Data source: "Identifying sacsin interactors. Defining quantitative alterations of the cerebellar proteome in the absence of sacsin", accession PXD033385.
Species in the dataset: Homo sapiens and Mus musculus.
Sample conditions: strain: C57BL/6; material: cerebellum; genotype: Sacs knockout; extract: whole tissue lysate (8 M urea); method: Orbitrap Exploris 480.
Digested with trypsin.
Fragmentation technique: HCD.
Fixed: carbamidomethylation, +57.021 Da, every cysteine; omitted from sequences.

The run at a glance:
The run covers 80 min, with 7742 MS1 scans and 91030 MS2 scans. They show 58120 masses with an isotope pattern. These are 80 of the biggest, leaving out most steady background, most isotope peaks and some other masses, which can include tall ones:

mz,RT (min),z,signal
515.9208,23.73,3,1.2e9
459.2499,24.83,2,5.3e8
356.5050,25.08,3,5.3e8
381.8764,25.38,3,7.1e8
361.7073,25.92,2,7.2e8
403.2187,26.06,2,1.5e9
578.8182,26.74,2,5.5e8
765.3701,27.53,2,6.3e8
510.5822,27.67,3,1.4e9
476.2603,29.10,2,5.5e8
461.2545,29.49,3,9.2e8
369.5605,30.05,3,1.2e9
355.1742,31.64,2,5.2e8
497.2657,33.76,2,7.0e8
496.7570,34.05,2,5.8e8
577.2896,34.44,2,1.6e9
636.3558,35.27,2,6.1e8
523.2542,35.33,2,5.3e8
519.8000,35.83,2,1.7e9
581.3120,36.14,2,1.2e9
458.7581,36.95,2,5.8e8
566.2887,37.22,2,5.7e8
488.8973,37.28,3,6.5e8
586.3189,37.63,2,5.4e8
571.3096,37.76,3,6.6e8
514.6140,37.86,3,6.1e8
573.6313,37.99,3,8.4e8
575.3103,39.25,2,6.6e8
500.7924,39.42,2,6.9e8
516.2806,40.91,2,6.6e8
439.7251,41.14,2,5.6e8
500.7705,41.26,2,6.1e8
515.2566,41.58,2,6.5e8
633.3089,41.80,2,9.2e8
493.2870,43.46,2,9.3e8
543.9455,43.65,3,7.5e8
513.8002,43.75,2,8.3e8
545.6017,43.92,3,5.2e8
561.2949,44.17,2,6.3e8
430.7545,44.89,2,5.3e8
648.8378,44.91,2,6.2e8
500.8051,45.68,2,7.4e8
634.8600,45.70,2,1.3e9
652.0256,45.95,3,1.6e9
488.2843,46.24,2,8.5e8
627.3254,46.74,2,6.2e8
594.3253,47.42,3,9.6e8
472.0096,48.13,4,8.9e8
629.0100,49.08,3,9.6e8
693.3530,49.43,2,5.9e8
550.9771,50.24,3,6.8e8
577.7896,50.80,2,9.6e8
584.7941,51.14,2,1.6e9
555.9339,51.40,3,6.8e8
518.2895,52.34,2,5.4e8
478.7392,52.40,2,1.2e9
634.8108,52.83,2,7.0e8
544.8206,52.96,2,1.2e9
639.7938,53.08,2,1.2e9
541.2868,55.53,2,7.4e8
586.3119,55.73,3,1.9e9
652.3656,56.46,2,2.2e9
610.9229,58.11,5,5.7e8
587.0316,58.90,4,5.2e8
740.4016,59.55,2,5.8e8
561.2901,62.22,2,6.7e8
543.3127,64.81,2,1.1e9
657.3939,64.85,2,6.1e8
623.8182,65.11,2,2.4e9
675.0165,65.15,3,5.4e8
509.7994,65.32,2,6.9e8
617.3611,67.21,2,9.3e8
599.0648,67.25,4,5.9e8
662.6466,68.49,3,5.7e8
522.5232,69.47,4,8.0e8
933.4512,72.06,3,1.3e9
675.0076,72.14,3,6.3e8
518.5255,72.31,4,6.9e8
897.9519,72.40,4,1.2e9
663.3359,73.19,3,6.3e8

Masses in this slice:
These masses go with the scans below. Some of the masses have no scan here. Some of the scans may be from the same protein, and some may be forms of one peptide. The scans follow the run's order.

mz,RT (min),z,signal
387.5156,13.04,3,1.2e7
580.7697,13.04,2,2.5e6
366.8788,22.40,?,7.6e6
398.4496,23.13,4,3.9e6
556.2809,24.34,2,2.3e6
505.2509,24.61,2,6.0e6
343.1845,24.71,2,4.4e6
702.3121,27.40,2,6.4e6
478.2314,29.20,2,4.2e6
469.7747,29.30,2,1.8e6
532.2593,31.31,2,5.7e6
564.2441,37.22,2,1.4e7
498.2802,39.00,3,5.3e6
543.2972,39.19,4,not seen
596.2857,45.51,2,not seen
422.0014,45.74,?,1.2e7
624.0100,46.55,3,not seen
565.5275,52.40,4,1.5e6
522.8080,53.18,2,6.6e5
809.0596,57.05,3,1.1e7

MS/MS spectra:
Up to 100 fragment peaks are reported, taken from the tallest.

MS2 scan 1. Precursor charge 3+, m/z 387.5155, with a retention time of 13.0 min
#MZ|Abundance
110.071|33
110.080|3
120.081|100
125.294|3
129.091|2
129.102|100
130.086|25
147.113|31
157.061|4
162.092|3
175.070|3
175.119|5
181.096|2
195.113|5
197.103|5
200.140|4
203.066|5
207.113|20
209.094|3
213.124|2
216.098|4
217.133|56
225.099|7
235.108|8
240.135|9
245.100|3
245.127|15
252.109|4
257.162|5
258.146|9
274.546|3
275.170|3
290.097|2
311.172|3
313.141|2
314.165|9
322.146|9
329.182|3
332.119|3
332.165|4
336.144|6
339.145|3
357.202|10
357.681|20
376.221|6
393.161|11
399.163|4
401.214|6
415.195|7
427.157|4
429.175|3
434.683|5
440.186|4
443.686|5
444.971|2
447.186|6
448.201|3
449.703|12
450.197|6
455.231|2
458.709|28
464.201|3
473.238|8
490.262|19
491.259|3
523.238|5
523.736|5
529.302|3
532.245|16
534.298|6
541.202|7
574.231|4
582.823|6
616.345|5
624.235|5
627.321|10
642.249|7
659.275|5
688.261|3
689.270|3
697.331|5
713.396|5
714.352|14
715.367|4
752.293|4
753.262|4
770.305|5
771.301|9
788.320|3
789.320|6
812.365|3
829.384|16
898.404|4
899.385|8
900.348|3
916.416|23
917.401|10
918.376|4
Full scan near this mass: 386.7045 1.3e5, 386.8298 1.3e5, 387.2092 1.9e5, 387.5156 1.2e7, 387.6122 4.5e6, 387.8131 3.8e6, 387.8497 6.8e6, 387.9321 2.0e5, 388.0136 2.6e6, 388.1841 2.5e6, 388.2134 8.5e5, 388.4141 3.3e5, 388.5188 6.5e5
Proposed peptide: FPSHEVDSSR
Assignment confidence: 95%
Runners-up: -
Assignments: 175.119 is y1; 464.201 is y4; 829.384 is y7; 415.195 is y7++; 916.416 is y8; 458.709 is y8++; 245.127 is b2; 332.165 is b3; 697.331 is b6; 812.365 is b7; 899.385 is b8; 450.197 is b8++; 447.186 is y4-NH3; 898.404 is y8-H2O; 449.703 is y8-H2O++; 217.133 is a2; 290.097 is internal DSS; 110.071 is immonium H; 120.081 is immonium F
Probable co-eluting peptide: AKEPSEKPPEKPSKPER, 5+, precursor 387.61. Ions: 200.140 is b2; 329.182 is b3; 401.214 is y3; 616.345 is y5; 713.396 is y6

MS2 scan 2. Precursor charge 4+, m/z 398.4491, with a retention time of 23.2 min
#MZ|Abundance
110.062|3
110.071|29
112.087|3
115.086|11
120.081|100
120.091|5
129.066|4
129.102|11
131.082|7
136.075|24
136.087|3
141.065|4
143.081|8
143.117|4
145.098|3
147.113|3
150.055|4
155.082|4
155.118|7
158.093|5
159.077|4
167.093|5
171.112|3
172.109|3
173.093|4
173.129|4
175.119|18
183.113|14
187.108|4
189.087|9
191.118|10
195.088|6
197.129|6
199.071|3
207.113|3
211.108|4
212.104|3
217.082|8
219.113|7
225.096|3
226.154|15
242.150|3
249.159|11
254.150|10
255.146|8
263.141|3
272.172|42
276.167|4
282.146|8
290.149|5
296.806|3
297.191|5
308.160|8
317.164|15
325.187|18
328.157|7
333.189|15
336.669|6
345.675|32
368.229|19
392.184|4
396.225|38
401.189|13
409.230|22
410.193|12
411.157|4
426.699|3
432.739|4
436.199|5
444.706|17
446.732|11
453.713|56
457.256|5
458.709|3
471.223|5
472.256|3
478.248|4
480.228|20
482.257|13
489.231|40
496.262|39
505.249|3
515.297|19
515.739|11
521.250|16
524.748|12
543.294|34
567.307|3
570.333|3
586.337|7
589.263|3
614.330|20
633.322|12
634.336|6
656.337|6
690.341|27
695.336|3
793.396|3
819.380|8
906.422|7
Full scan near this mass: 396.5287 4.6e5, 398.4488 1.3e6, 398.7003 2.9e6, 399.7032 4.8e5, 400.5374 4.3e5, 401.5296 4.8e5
Proposed peptide: AT[-18.0106]VAAFAASEGHSHPR
Assignment confidence: 75%
Runners-up: -
Assignments: 175.119 is y1; 272.172 is y2; 409.230 is y3; 496.262 is y4; 633.322 is y5; 317.164 is y5++; 690.341 is y6; 345.675 is y6++; 819.380 is y7; 410.193 is y7++; 906.422 is y8; 453.713 is y8++; 489.231 is y9++; 524.748 is y10++; 155.082 is b2; 254.150 is b3; 325.187 is b4; 396.225 is b5; 543.294 is b6; 614.330 is b7; 158.093 is y1-NH3; 255.146 is y2-NH3; 478.248 is y4-H2O; 308.160 is y5-H2O++; 336.669 is y6-H2O++; 401.189 is y7-H2O++; 444.706 is y8-H2O++; 480.228 is y9-H2O++; 515.739 is y10-H2O++; 226.154 is a3; 297.191 is a4; 368.229 is a5; 515.297 is a6; 586.337 is a7; 115.086 is internal AA-CO; 131.082 is internal AS-CO; 141.065 is internal AS-H2O; 143.081 is internal AA; 143.117 is internal VA-CO; 155.118 is internal T[-18.0106]V-CO; 159.077 is internal AS; 167.093 is internal GH-CO; 171.112 is internal VA; 183.113 is internal T[-18.0106]V; 189.087 is internal SE-CO; 191.118 is internal AF-CO; 195.088 is internal GH; 199.071 is internal SE-H2O; 217.082 is internal SE; 219.113 is internal AF; 225.096 is internal HS; 242.150 is internal VAA; 290.149 is internal AAF; 110.071 is immonium H; 112.087 is immonium R-NH3; 120.081 is immonium F

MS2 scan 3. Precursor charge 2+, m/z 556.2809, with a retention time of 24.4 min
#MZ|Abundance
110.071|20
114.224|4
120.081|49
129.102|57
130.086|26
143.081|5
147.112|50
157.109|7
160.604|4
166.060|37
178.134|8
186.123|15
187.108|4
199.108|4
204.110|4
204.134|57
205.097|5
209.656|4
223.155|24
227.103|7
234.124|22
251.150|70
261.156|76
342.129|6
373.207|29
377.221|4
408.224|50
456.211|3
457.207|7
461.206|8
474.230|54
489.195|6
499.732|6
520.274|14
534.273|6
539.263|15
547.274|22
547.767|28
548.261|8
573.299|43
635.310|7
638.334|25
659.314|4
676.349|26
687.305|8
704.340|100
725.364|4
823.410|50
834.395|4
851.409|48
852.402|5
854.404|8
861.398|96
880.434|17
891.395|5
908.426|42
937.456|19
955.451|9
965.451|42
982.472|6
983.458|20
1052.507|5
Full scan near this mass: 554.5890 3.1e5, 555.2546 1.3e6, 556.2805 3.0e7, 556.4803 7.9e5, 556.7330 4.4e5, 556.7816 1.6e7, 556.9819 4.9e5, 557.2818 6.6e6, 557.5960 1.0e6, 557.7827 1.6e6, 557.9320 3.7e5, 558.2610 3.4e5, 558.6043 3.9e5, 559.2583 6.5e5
Proposed peptide: RTTDVMFGGK
Assignment confidence: 99%
Runners-up: -
Assignments: 147.112 is y1; 204.134 is y2; 261.156 is y3; 408.224 is y4; 539.263 is y5; 638.334 is y6; 854.404 is y8; 955.451 is y9; 474.230 is b4; 573.299 is b5; 704.340 is b6; 851.409 is b7; 908.426 is b8; 965.451 is b9; 129.102 is y1-H2O; 130.086 is y1-NH3; 186.123 is y2-H2O; 187.108 is y2-NH3; 457.207 is b4-NH3; 891.395 is b8-NH3; 676.349 is a6; 823.410 is a7; 880.434 is a8; 937.456 is a9; 547.274 is precursor-H2O++; 547.767 is precursor-NH3++; 205.097 is internal FG; 120.081 is immonium F

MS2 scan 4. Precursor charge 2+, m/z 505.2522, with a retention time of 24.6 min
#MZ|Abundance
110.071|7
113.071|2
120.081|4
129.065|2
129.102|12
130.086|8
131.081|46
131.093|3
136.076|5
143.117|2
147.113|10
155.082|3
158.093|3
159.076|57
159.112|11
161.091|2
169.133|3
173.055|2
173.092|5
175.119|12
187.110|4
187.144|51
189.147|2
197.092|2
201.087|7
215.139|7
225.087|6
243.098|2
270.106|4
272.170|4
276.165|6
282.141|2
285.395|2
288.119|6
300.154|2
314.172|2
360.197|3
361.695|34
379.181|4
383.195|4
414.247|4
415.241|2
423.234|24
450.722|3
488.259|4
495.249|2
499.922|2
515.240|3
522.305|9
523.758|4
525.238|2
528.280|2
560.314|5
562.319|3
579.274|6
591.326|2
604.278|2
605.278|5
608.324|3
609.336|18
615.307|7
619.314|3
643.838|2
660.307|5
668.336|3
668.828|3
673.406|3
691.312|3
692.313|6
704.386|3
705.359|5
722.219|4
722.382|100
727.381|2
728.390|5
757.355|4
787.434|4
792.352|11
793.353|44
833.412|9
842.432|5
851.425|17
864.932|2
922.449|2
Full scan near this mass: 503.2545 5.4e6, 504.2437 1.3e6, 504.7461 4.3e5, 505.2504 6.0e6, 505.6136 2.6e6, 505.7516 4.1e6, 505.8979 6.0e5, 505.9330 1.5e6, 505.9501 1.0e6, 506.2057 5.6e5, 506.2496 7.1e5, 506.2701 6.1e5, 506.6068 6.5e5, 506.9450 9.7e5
Proposed peptide: SAEP[+15.9949]SVFTR
Assignment confidence: 90%
Runners-up: -
Assignments: 175.119 is y1; 276.165 is y2; 423.234 is y3; 522.305 is y4; 609.336 is y5; 722.382 is y6; 361.695 is y6++; 851.425 is y7; 159.076 is b2; 288.119 is b3; 158.093 is y1-NH3; 591.326 is y5-H2O; 705.359 is y6-NH3; 833.412 is y7-H2O; 270.106 is b3-H2O; 131.081 is a2; 173.092 is internal AE-CO; 201.087 is internal AE; 225.087 is internal EP[+15.9949]-H2O; 243.098 is internal EP[+15.9949]; 300.154 is internal P[+15.9949]SV; 120.081 is immonium F

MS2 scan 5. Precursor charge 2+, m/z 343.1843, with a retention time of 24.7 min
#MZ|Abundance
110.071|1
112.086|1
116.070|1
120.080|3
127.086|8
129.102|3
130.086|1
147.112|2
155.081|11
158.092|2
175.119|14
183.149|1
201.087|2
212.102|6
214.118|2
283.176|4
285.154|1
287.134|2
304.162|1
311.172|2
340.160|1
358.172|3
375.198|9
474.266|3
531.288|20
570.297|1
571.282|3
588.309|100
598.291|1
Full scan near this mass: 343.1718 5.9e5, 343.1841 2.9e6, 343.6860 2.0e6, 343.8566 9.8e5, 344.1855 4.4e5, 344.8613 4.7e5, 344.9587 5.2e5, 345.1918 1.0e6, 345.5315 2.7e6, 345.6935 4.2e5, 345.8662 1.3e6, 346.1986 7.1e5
Proposed peptide: PGGVAER
Assignment confidence: 99%
Runners-up: -
Assignments: 175.119 is y1; 304.162 is y2; 375.198 is y3; 474.266 is y4; 531.288 is y5; 588.309 is y6; 155.081 is b2; 212.102 is b3; 311.172 is b4; 158.092 is y1-NH3; 287.134 is y2-NH3; 358.172 is y3-NH3; 570.297 is y6-H2O; 571.282 is y6-NH3; 127.086 is a2; 283.176 is a4; 201.087 is internal AE; 214.118 is internal GGV; 285.154 is internal GGVA; 112.086 is immonium R-NH3

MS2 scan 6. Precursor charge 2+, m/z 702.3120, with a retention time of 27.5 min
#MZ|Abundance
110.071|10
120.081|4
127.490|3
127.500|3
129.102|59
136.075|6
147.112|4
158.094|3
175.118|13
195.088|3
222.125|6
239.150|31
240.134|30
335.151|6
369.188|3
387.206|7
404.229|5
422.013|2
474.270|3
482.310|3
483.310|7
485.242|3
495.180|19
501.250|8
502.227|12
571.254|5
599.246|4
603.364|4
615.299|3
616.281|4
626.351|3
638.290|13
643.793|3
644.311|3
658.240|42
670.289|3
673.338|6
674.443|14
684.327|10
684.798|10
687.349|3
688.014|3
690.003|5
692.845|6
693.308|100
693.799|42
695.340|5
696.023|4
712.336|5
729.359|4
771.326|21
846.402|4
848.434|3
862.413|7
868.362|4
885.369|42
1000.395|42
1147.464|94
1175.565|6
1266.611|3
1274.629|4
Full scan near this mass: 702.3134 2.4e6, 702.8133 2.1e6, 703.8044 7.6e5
Proposed peptide: QKFDNLYCCR
Assignment confidence: 99%
Runners-up: -
Assignments: 175.118 is y1; 335.151 is y2; 495.180 is y3; 658.240 is y4; 771.326 is y5; 885.369 is y6; 1000.395 is y7; 1147.464 is y8; 404.229 is b3; 158.094 is y1-NH3; 239.150 is b2-H2O; 240.134 is b2-NH3; 387.206 is b3-NH3; 501.250 is b4-H2O; 502.227 is b4-NH3; 729.359 is b6-NH3; 693.308 is precursor-H2O++; 693.799 is precursor-NH3++; 120.081 is immonium F; 136.075 is immonium Y

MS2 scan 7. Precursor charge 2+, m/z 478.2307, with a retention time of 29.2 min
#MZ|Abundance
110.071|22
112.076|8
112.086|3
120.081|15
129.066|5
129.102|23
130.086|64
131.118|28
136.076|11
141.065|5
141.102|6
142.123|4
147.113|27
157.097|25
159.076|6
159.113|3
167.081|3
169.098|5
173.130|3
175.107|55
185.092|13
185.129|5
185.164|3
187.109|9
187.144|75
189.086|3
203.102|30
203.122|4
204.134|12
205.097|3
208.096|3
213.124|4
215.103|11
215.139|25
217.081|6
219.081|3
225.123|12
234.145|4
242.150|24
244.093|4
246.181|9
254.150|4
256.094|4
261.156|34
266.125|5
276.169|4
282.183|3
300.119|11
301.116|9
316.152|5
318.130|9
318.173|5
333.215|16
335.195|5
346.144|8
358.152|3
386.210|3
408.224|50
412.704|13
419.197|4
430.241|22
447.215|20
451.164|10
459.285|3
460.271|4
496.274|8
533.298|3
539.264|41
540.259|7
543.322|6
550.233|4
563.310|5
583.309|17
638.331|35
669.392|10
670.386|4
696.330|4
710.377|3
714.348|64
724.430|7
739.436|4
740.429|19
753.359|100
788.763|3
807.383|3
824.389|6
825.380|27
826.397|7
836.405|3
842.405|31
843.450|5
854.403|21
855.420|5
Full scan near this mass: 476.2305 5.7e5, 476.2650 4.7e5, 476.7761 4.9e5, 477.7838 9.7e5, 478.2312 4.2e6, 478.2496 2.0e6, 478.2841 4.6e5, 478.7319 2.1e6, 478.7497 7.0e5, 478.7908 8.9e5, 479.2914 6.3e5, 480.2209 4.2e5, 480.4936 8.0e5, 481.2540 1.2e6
Against scan 3, this peptide measures about 156.10 Da lighter. Shared peaks include scan 3's y1, y2, y3, y4, y5, y6 and y8. Moved by the same mass: that scan's b4 to 318.130 (b3 here).
Proposed peptide: TTDVMFGGK
Assignment confidence: 99%
Runners-up: -
Assignments: 147.113 is y1; 204.134 is y2; 261.156 is y3; 408.224 is y4; 539.264 is y5; 638.331 is y6; 753.359 is y7; 854.403 is y8; 203.102 is b2; 318.130 is b3; 129.102 is y1-H2O; 130.086 is y1-NH3; 187.109 is y2-NH3; 419.197 is y8-NH3++; 185.092 is b2-H2O; 300.119 is b3-H2O; 175.107 is a2; 189.086 is internal TD-CO; 205.097 is internal FG; 215.103 is internal DV; 217.081 is internal TD; 316.152 is internal TDV; 346.144 is internal DVM; 120.081 is immonium F
Probable co-eluting peptide: IQMSYSVK, 2+, precursor 478.25. Ions: 242.150 is b2; 246.181 is y2; 333.215 is y3; 496.274 is y4; 583.309 is y5; 714.348 is y6; 842.405 is y7

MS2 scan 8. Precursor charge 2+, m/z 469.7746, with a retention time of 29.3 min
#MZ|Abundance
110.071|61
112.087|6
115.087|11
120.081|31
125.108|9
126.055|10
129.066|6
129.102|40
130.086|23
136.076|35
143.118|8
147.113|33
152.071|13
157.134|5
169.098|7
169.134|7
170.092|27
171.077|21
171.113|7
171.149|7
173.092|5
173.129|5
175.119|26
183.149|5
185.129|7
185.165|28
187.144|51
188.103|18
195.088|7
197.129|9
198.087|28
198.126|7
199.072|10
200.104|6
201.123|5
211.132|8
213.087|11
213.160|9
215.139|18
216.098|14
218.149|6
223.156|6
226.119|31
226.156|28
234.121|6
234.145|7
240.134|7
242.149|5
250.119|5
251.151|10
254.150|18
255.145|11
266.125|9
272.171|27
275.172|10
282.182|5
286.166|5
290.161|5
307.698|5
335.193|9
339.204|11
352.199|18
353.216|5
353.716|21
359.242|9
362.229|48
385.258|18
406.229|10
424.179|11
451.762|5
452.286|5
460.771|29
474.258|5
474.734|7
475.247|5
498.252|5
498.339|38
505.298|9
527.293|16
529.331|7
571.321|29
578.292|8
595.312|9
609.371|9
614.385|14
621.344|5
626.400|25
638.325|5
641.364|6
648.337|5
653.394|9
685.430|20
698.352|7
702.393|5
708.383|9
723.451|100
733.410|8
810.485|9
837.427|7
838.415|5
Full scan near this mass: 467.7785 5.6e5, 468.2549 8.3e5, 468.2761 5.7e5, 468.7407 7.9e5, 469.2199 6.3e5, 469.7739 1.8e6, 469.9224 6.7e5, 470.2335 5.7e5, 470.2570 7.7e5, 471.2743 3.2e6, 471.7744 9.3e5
Proposed peptide: QSPQLLPR
Assignment confidence: 99%
Runners-up: -
Assignments: 175.119 is y1; 272.171 is y2; 385.258 is y3; 498.339 is y4; 626.400 is y5; 723.451 is y6; 362.229 is y6++; 810.485 is y7; 216.098 is b2; 255.145 is y2-NH3; 609.371 is y5-NH3; 353.716 is y6-NH3++; 198.087 is b2-H2O; 199.072 is b2-NH3; 424.179 is b4-NH3; 188.103 is a2; 460.771 is precursor-H2O++; 339.204 is internal PQL; 452.286 is internal PQLL; 112.087 is immonium R-NH3

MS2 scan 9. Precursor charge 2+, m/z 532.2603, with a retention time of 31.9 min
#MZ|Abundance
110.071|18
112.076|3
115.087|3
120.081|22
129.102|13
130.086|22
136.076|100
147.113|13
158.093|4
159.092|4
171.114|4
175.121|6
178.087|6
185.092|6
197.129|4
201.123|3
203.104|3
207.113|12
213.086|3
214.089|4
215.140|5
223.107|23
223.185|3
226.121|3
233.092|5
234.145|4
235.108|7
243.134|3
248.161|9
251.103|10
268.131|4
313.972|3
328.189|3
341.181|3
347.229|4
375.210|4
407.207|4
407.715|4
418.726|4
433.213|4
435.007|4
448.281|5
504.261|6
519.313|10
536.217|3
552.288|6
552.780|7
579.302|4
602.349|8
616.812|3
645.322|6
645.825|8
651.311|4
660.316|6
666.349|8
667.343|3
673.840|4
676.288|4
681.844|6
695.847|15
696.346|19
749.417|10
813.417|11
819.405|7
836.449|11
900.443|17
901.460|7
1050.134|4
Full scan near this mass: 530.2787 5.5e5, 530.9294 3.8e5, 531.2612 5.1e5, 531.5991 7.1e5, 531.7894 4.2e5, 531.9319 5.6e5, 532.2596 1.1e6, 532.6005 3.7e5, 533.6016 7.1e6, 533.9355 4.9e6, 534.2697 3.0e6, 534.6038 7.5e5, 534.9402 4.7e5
Proposed peptide: YSFM[+15.9949]ATVTK
Assignment confidence: 99%
Runners-up: -
Assignments: 147.113 is y1; 248.161 is y2; 347.229 is y3; 448.281 is y4; 519.313 is y5; 666.349 is y6; 813.417 is y7; 900.443 is y8; 251.103 is b2; 129.102 is y1-H2O; 130.086 is y1-NH3; 602.349 is y6-CH4SO; 749.417 is y7-CH4SO; 836.449 is y8-CH4SO; 233.092 is b2-H2O; 223.107 is a2; 201.123 is internal TV; 207.113 is internal SF-CO; 235.108 is internal SF; 120.081 is immonium F; 136.076 is immonium Y

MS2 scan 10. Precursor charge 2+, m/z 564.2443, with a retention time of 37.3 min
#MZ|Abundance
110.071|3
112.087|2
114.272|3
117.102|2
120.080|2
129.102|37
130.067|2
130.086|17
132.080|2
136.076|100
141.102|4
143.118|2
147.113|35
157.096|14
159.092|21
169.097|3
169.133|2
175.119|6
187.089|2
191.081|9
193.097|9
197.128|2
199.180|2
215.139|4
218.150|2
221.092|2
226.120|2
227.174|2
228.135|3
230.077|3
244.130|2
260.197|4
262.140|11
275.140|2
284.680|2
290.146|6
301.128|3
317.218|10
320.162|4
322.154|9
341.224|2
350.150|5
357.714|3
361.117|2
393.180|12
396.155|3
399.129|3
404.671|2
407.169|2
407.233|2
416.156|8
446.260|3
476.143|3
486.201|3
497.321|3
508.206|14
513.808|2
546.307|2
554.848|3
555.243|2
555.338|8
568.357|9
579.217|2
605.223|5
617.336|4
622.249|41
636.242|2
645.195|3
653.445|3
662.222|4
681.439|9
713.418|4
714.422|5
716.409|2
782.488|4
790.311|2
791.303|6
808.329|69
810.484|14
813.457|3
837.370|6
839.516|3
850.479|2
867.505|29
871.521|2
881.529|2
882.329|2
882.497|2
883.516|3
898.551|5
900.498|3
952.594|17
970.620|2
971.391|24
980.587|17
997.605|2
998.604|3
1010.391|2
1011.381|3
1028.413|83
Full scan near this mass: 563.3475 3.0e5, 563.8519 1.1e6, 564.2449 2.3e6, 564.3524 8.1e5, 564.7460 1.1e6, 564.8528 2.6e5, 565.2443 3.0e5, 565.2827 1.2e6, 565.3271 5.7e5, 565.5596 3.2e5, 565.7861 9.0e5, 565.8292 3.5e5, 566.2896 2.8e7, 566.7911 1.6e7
Proposed peptide: VGYWNDMDK
Assignment confidence: 99%
Runners-up: -
Assignments: 147.113 is y1; 262.140 is y2; 393.180 is y3; 508.206 is y4; 622.249 is y5; 808.329 is y6; 404.671 is y6++; 971.391 is y7; 486.201 is y7++; 1028.413 is y8; 157.096 is b2; 320.162 is b3; 130.086 is y1-NH3; 244.130 is y2-H2O; 605.223 is y5-NH3; 790.311 is y6-H2O; 791.303 is y6-NH3; 396.155 is y6-NH3++; 1011.381 is y8-NH3; 129.102 is a2; 555.243 is precursor-H2O++; 193.097 is internal GY-CO; 221.092 is internal GY; 230.077 is internal ND; 301.128 is internal WN; 322.154 is internal YW-CO; 350.150 is internal YW; 361.117 is internal NDM; 407.169 is internal GYW; 416.156 is internal WND; 476.143 is internal NDMD; 579.217 is internal YWND; 136.076 is immonium Y; 159.092 is immonium W
Probable co-eluting peptide: RVLQALEGLK, 2+, precursor 563.85. Ions: 260.197 is y2; 317.218 is y3; 446.260 is y4; 497.321 is b4; 568.357 is b5; 681.439 is b6; 810.484 is b7; 867.505 is b8; 871.521 is y8; 980.587 is b9

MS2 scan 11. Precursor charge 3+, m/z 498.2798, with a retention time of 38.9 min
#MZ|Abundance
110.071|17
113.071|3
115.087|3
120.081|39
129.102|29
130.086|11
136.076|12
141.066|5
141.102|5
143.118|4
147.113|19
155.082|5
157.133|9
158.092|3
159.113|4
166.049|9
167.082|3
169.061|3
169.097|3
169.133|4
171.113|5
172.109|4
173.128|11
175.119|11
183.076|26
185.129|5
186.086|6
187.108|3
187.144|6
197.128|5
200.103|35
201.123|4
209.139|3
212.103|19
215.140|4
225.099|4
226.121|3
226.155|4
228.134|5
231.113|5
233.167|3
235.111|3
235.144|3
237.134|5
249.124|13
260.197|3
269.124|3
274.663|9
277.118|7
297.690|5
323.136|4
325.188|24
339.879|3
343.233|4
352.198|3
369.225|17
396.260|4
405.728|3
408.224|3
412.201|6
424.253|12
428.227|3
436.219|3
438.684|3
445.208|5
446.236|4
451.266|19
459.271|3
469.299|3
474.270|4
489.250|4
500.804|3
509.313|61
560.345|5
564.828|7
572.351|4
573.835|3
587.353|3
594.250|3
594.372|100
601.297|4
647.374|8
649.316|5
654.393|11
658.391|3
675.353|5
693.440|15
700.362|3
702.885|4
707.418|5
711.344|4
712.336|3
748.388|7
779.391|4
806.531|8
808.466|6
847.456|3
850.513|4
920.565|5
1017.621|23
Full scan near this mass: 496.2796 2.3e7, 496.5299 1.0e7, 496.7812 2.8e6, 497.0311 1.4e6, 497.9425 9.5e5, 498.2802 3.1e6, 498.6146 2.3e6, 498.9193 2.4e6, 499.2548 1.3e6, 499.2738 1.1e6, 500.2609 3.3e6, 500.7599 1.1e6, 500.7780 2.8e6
Proposed peptide: AQFEPNLVPKPPR
Assignment confidence: 99%
Runners-up: -
Assignments: 175.119 is y1; 369.225 is y3; 594.372 is y5; 297.690 is y5++; 693.440 is y6; 806.531 is y7; 920.565 is y8; 1017.621 is y9; 509.313 is y9++; 573.835 is y10++; 647.374 is y11++; 200.103 is b2; 158.092 is y1-NH3; 352.198 is y3-NH3; 500.804 is y9-NH3++; 564.828 is y10-H2O++; 702.885 is y12-NH3++; 183.076 is b2-NH3; 172.109 is a2; 169.133 is internal VP-CO; 197.128 is internal VP; 212.103 is internal PN; 226.155 is internal PK; 228.134 is internal NL; 249.124 is internal FE-CO; 277.118 is internal FE; 325.188 is internal PNL; 424.253 is internal PNLV; 120.081 is immonium F

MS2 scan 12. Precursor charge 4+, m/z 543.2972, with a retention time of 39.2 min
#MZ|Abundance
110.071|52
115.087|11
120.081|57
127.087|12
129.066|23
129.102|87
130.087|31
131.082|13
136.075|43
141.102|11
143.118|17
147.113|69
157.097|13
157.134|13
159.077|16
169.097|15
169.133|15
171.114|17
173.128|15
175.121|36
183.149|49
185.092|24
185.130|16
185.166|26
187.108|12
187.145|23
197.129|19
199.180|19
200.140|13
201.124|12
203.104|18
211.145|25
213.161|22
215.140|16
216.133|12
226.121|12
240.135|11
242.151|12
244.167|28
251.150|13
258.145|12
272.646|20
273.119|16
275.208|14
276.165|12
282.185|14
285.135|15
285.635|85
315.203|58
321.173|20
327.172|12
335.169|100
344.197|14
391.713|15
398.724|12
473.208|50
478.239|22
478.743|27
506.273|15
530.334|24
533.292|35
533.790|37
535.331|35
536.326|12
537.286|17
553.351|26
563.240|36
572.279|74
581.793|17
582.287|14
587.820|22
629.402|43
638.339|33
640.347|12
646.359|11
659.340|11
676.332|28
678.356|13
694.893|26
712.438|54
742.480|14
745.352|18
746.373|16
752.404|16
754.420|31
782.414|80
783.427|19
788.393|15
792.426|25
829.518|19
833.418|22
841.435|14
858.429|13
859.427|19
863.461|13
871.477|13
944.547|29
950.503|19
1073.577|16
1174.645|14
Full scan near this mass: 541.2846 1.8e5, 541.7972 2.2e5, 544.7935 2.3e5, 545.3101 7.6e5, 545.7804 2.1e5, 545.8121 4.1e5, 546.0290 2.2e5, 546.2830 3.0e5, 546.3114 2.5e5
Proposed peptide: GSRGDVPILTTEDSIVSKPAK
Assignment confidence: 99%
Runners-up: -
Assignments: 147.113 is y1; 315.203 is y3; 530.334 is y5; 629.402 is y6; 742.480 is y7; 829.518 is y8; 944.547 is y9; 1073.577 is y10; 537.286 is y10++; 1174.645 is y11; 587.820 is y11++; 638.339 is y12++; 694.893 is y13++; 473.208 is b5; 572.279 is b6; 335.169 is b7++; 782.414 is b8; 391.713 is b8++; 129.102 is y1-H2O; 130.087 is y1-NH3; 200.140 is y2-H2O; 201.124 is y2-NH3; 754.420 is a8

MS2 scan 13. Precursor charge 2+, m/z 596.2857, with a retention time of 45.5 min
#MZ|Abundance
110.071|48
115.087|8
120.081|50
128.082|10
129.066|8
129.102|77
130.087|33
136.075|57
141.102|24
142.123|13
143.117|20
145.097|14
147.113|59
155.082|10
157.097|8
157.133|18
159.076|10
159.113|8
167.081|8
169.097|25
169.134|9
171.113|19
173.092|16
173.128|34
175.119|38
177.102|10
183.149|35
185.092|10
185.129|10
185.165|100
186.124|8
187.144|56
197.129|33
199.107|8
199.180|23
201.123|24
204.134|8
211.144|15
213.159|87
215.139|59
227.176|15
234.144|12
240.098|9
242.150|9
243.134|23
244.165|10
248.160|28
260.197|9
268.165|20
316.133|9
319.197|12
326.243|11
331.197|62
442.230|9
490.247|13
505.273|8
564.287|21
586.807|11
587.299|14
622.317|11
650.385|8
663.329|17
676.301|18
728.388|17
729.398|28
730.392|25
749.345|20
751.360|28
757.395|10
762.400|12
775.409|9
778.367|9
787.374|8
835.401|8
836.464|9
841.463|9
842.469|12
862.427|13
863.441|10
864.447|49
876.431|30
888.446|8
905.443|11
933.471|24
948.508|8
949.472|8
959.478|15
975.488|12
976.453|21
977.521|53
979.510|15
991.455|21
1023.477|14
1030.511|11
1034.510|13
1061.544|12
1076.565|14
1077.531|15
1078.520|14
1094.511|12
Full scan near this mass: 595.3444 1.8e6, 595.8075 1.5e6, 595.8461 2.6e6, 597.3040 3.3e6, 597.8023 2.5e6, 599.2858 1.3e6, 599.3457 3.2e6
Proposed peptide: PAM[+15.9949]NVNDSVTK
Assignment confidence: 90%
Runners-up: -
Assignments: 147.113 is y1; 248.160 is y2; 663.329 is y6; 762.400 is y7; 1023.477 is y9; 1094.511 is y10; 169.097 is b2; 316.133 is b3; 129.102 is y1-H2O; 130.087 is y1-NH3; 959.478 is y9-CH4SO; 1030.511 is y10-CH4SO; 141.102 is a2; 564.287 is precursor-CH4SO++

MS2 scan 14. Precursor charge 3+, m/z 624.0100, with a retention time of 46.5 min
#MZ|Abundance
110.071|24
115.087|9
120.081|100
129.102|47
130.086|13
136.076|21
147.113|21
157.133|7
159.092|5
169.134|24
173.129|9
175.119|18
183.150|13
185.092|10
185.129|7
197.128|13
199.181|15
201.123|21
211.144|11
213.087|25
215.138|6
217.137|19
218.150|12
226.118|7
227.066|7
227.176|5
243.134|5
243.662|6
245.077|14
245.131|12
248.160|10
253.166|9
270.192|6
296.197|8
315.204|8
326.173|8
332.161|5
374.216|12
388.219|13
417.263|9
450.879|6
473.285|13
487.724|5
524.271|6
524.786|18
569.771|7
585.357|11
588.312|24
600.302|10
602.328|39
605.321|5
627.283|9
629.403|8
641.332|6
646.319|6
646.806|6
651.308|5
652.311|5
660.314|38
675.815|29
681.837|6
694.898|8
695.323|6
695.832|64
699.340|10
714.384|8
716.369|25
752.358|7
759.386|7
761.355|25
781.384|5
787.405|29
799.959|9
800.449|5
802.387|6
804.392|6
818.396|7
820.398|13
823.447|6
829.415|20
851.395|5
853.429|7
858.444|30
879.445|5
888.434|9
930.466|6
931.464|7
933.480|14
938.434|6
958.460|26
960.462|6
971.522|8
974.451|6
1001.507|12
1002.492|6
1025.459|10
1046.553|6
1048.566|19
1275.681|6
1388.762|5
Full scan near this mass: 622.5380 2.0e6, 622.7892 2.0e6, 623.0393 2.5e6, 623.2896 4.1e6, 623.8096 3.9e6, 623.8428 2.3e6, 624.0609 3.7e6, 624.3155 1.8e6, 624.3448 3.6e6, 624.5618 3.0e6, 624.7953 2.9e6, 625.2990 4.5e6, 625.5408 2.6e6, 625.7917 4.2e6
Compared with scan 12, this peptide measures about 300.15 Da lighter. The peaks in common include scan 12's y1, y3, y6 and y13++.
Proposed peptide: GDVPILTTEDSIVSKPAK
Assignment confidence: 90%
Runners-up: -
Assignments: 147.113 is y1; 218.150 is y2; 315.204 is y3; 629.403 is y6; 1275.681 is y12; 1388.762 is y13; 694.898 is y13++; 799.959 is y15++; 129.102 is y1-H2O; 130.086 is y1-NH3; 201.123 is y2-NH3

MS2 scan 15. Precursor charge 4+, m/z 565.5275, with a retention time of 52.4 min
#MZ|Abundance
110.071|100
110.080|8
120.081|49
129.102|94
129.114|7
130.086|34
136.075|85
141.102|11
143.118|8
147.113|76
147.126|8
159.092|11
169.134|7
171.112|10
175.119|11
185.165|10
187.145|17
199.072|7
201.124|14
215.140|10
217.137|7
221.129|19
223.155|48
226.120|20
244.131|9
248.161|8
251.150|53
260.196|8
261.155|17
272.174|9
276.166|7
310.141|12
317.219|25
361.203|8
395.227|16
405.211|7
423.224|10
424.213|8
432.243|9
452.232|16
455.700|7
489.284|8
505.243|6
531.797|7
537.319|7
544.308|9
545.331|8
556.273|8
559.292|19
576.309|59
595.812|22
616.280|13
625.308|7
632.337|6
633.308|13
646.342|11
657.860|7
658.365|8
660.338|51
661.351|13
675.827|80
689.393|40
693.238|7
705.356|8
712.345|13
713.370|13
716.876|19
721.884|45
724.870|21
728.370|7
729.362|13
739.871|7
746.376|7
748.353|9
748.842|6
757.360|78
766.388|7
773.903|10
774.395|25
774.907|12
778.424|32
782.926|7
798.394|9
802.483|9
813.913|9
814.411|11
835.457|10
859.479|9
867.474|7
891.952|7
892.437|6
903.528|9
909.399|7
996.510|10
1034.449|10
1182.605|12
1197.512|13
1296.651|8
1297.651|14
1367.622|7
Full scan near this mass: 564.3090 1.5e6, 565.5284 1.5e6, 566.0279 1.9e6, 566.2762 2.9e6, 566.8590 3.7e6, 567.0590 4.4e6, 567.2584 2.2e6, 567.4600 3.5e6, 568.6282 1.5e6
Proposed peptide: QKFDNLYCCRESILDGLK
Assignment confidence: 99%
Runners-up: -
Assignments: 147.113 is y1; 260.196 is y2; 317.219 is y3; 432.243 is y4; 545.331 is y5; 595.812 is y10++; 675.827 is y11++; 757.360 is y12++; 505.243 is y12+++; 813.913 is y13++; 633.308 is b5; 746.376 is b6; 129.102 is y1-H2O; 130.086 is y1-NH3; 748.353 is y12-H2O++; 748.842 is y12-NH3++; 120.081 is b2-H2O++; 616.280 is b5-NH3; 728.370 is b6-H2O; 729.362 is b6-NH3; 1367.622 is b10-H2O; 129.114 is immonium R; 136.075 is immonium Y; 814.411 is y13++ isotope

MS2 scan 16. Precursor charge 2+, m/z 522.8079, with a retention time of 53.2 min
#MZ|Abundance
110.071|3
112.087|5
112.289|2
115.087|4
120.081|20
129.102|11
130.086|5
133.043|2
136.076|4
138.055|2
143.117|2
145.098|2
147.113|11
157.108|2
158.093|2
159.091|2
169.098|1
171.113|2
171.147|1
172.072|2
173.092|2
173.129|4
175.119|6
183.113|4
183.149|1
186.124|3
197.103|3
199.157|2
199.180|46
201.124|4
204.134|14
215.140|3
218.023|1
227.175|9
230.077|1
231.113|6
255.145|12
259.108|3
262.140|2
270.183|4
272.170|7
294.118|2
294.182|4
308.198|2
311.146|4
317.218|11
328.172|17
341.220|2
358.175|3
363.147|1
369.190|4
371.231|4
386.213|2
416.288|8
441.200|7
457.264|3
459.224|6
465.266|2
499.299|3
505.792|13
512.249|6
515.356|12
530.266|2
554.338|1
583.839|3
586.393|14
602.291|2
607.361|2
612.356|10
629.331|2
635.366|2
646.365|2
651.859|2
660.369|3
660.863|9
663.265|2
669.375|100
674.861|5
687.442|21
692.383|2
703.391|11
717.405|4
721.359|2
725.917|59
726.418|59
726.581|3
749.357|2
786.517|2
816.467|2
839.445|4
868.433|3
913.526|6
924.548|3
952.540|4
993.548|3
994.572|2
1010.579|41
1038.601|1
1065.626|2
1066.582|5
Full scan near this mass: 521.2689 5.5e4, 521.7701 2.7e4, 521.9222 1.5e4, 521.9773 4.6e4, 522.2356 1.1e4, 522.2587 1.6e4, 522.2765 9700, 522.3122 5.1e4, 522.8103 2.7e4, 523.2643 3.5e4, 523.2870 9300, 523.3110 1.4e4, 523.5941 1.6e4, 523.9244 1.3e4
Proposed peptide: [-18.0106]-EFVTAVVLGK
Assignment confidence: 75%
Runners-up: -
Assignments: 147.113 is y1; 204.134 is y2; 317.218 is y3; 416.288 is y4; 515.356 is y5; 586.393 is y6; 687.442 is y7; 786.517 is y8; 259.108 is b2; 358.175 is b3; 459.224 is b4; 530.266 is b5; 629.331 is b6; 129.102 is y1-H2O; 130.086 is y1-NH3; 186.124 is y2-H2O; 512.249 is b5-H2O; 231.113 is a2; 120.081 is immonium F

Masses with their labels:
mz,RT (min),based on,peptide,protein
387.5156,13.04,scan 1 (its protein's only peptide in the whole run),FPSHEVDSSR,GPR52 (rests on one peptide)
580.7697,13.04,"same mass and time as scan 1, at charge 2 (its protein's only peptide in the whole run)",FPSHEVDSSR,GPR52 (rests on one peptide)
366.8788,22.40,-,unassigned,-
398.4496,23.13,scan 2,AT[-18.0106]VAAFAASEGHSHPR (uncertain),"Lin7a (or a close relative), if the peptide is right"
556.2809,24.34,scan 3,RTTDVMFGGK,Ahcyl1
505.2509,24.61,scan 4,SAEP[+15.9949]SVFTR,Gria4
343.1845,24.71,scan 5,PGGVAER,Lin7a
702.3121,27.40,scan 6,QKFDNLYCCR,Ahcyl1 (or a close relative)
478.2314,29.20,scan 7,TTDVMFGGK,Ahcyl1
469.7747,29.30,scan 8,QSPQLLPR,Mtx3
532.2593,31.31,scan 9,YSFM[+15.9949]ATVTK,Ahcyl1
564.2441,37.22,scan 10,VGYWNDMDK,Gria4
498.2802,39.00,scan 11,AQFEPNLVPKPPR,Dagla
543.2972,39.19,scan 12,GSRGDVPILTTEDSIVSKPAK,Mtx3
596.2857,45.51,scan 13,PAM[+15.9949]NVNDSVTK,Ahcyl1 (or a close relative)
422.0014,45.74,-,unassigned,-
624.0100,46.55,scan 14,GDVPILTTEDSIVSKPAK,Mtx3
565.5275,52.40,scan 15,QKFDNLYCCRESILDGLK,Ahcyl1 (or a close relative)
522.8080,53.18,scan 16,[-18.0106]-EFVTAVVLGK (uncertain),"Dagla, if the peptide is right"
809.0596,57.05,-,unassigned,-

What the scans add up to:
- Scans 3, 6, 7, 9, 13 and 15: 6 peptides of S-adenosylhomocysteine hydrolase-like protein 1 (Ahcyl1, Q80SW1). These scans cover residues 28-36 and 274-312 of its 530 residues. 3 of the peptides could also come from a close relative.
- Scans 4 and 10: 2 peptides of Glutamate receptor 4 (Gria4, Q9Z2W8). These scans cover residues 387-395 and 698-706 of its 902 residues.
- Scans 8, 12 and 14: 3 peptides of Metaxin (Mtx3, D3YTP3). These scans cover residues 48-68 and 283-290 of its 312 residues.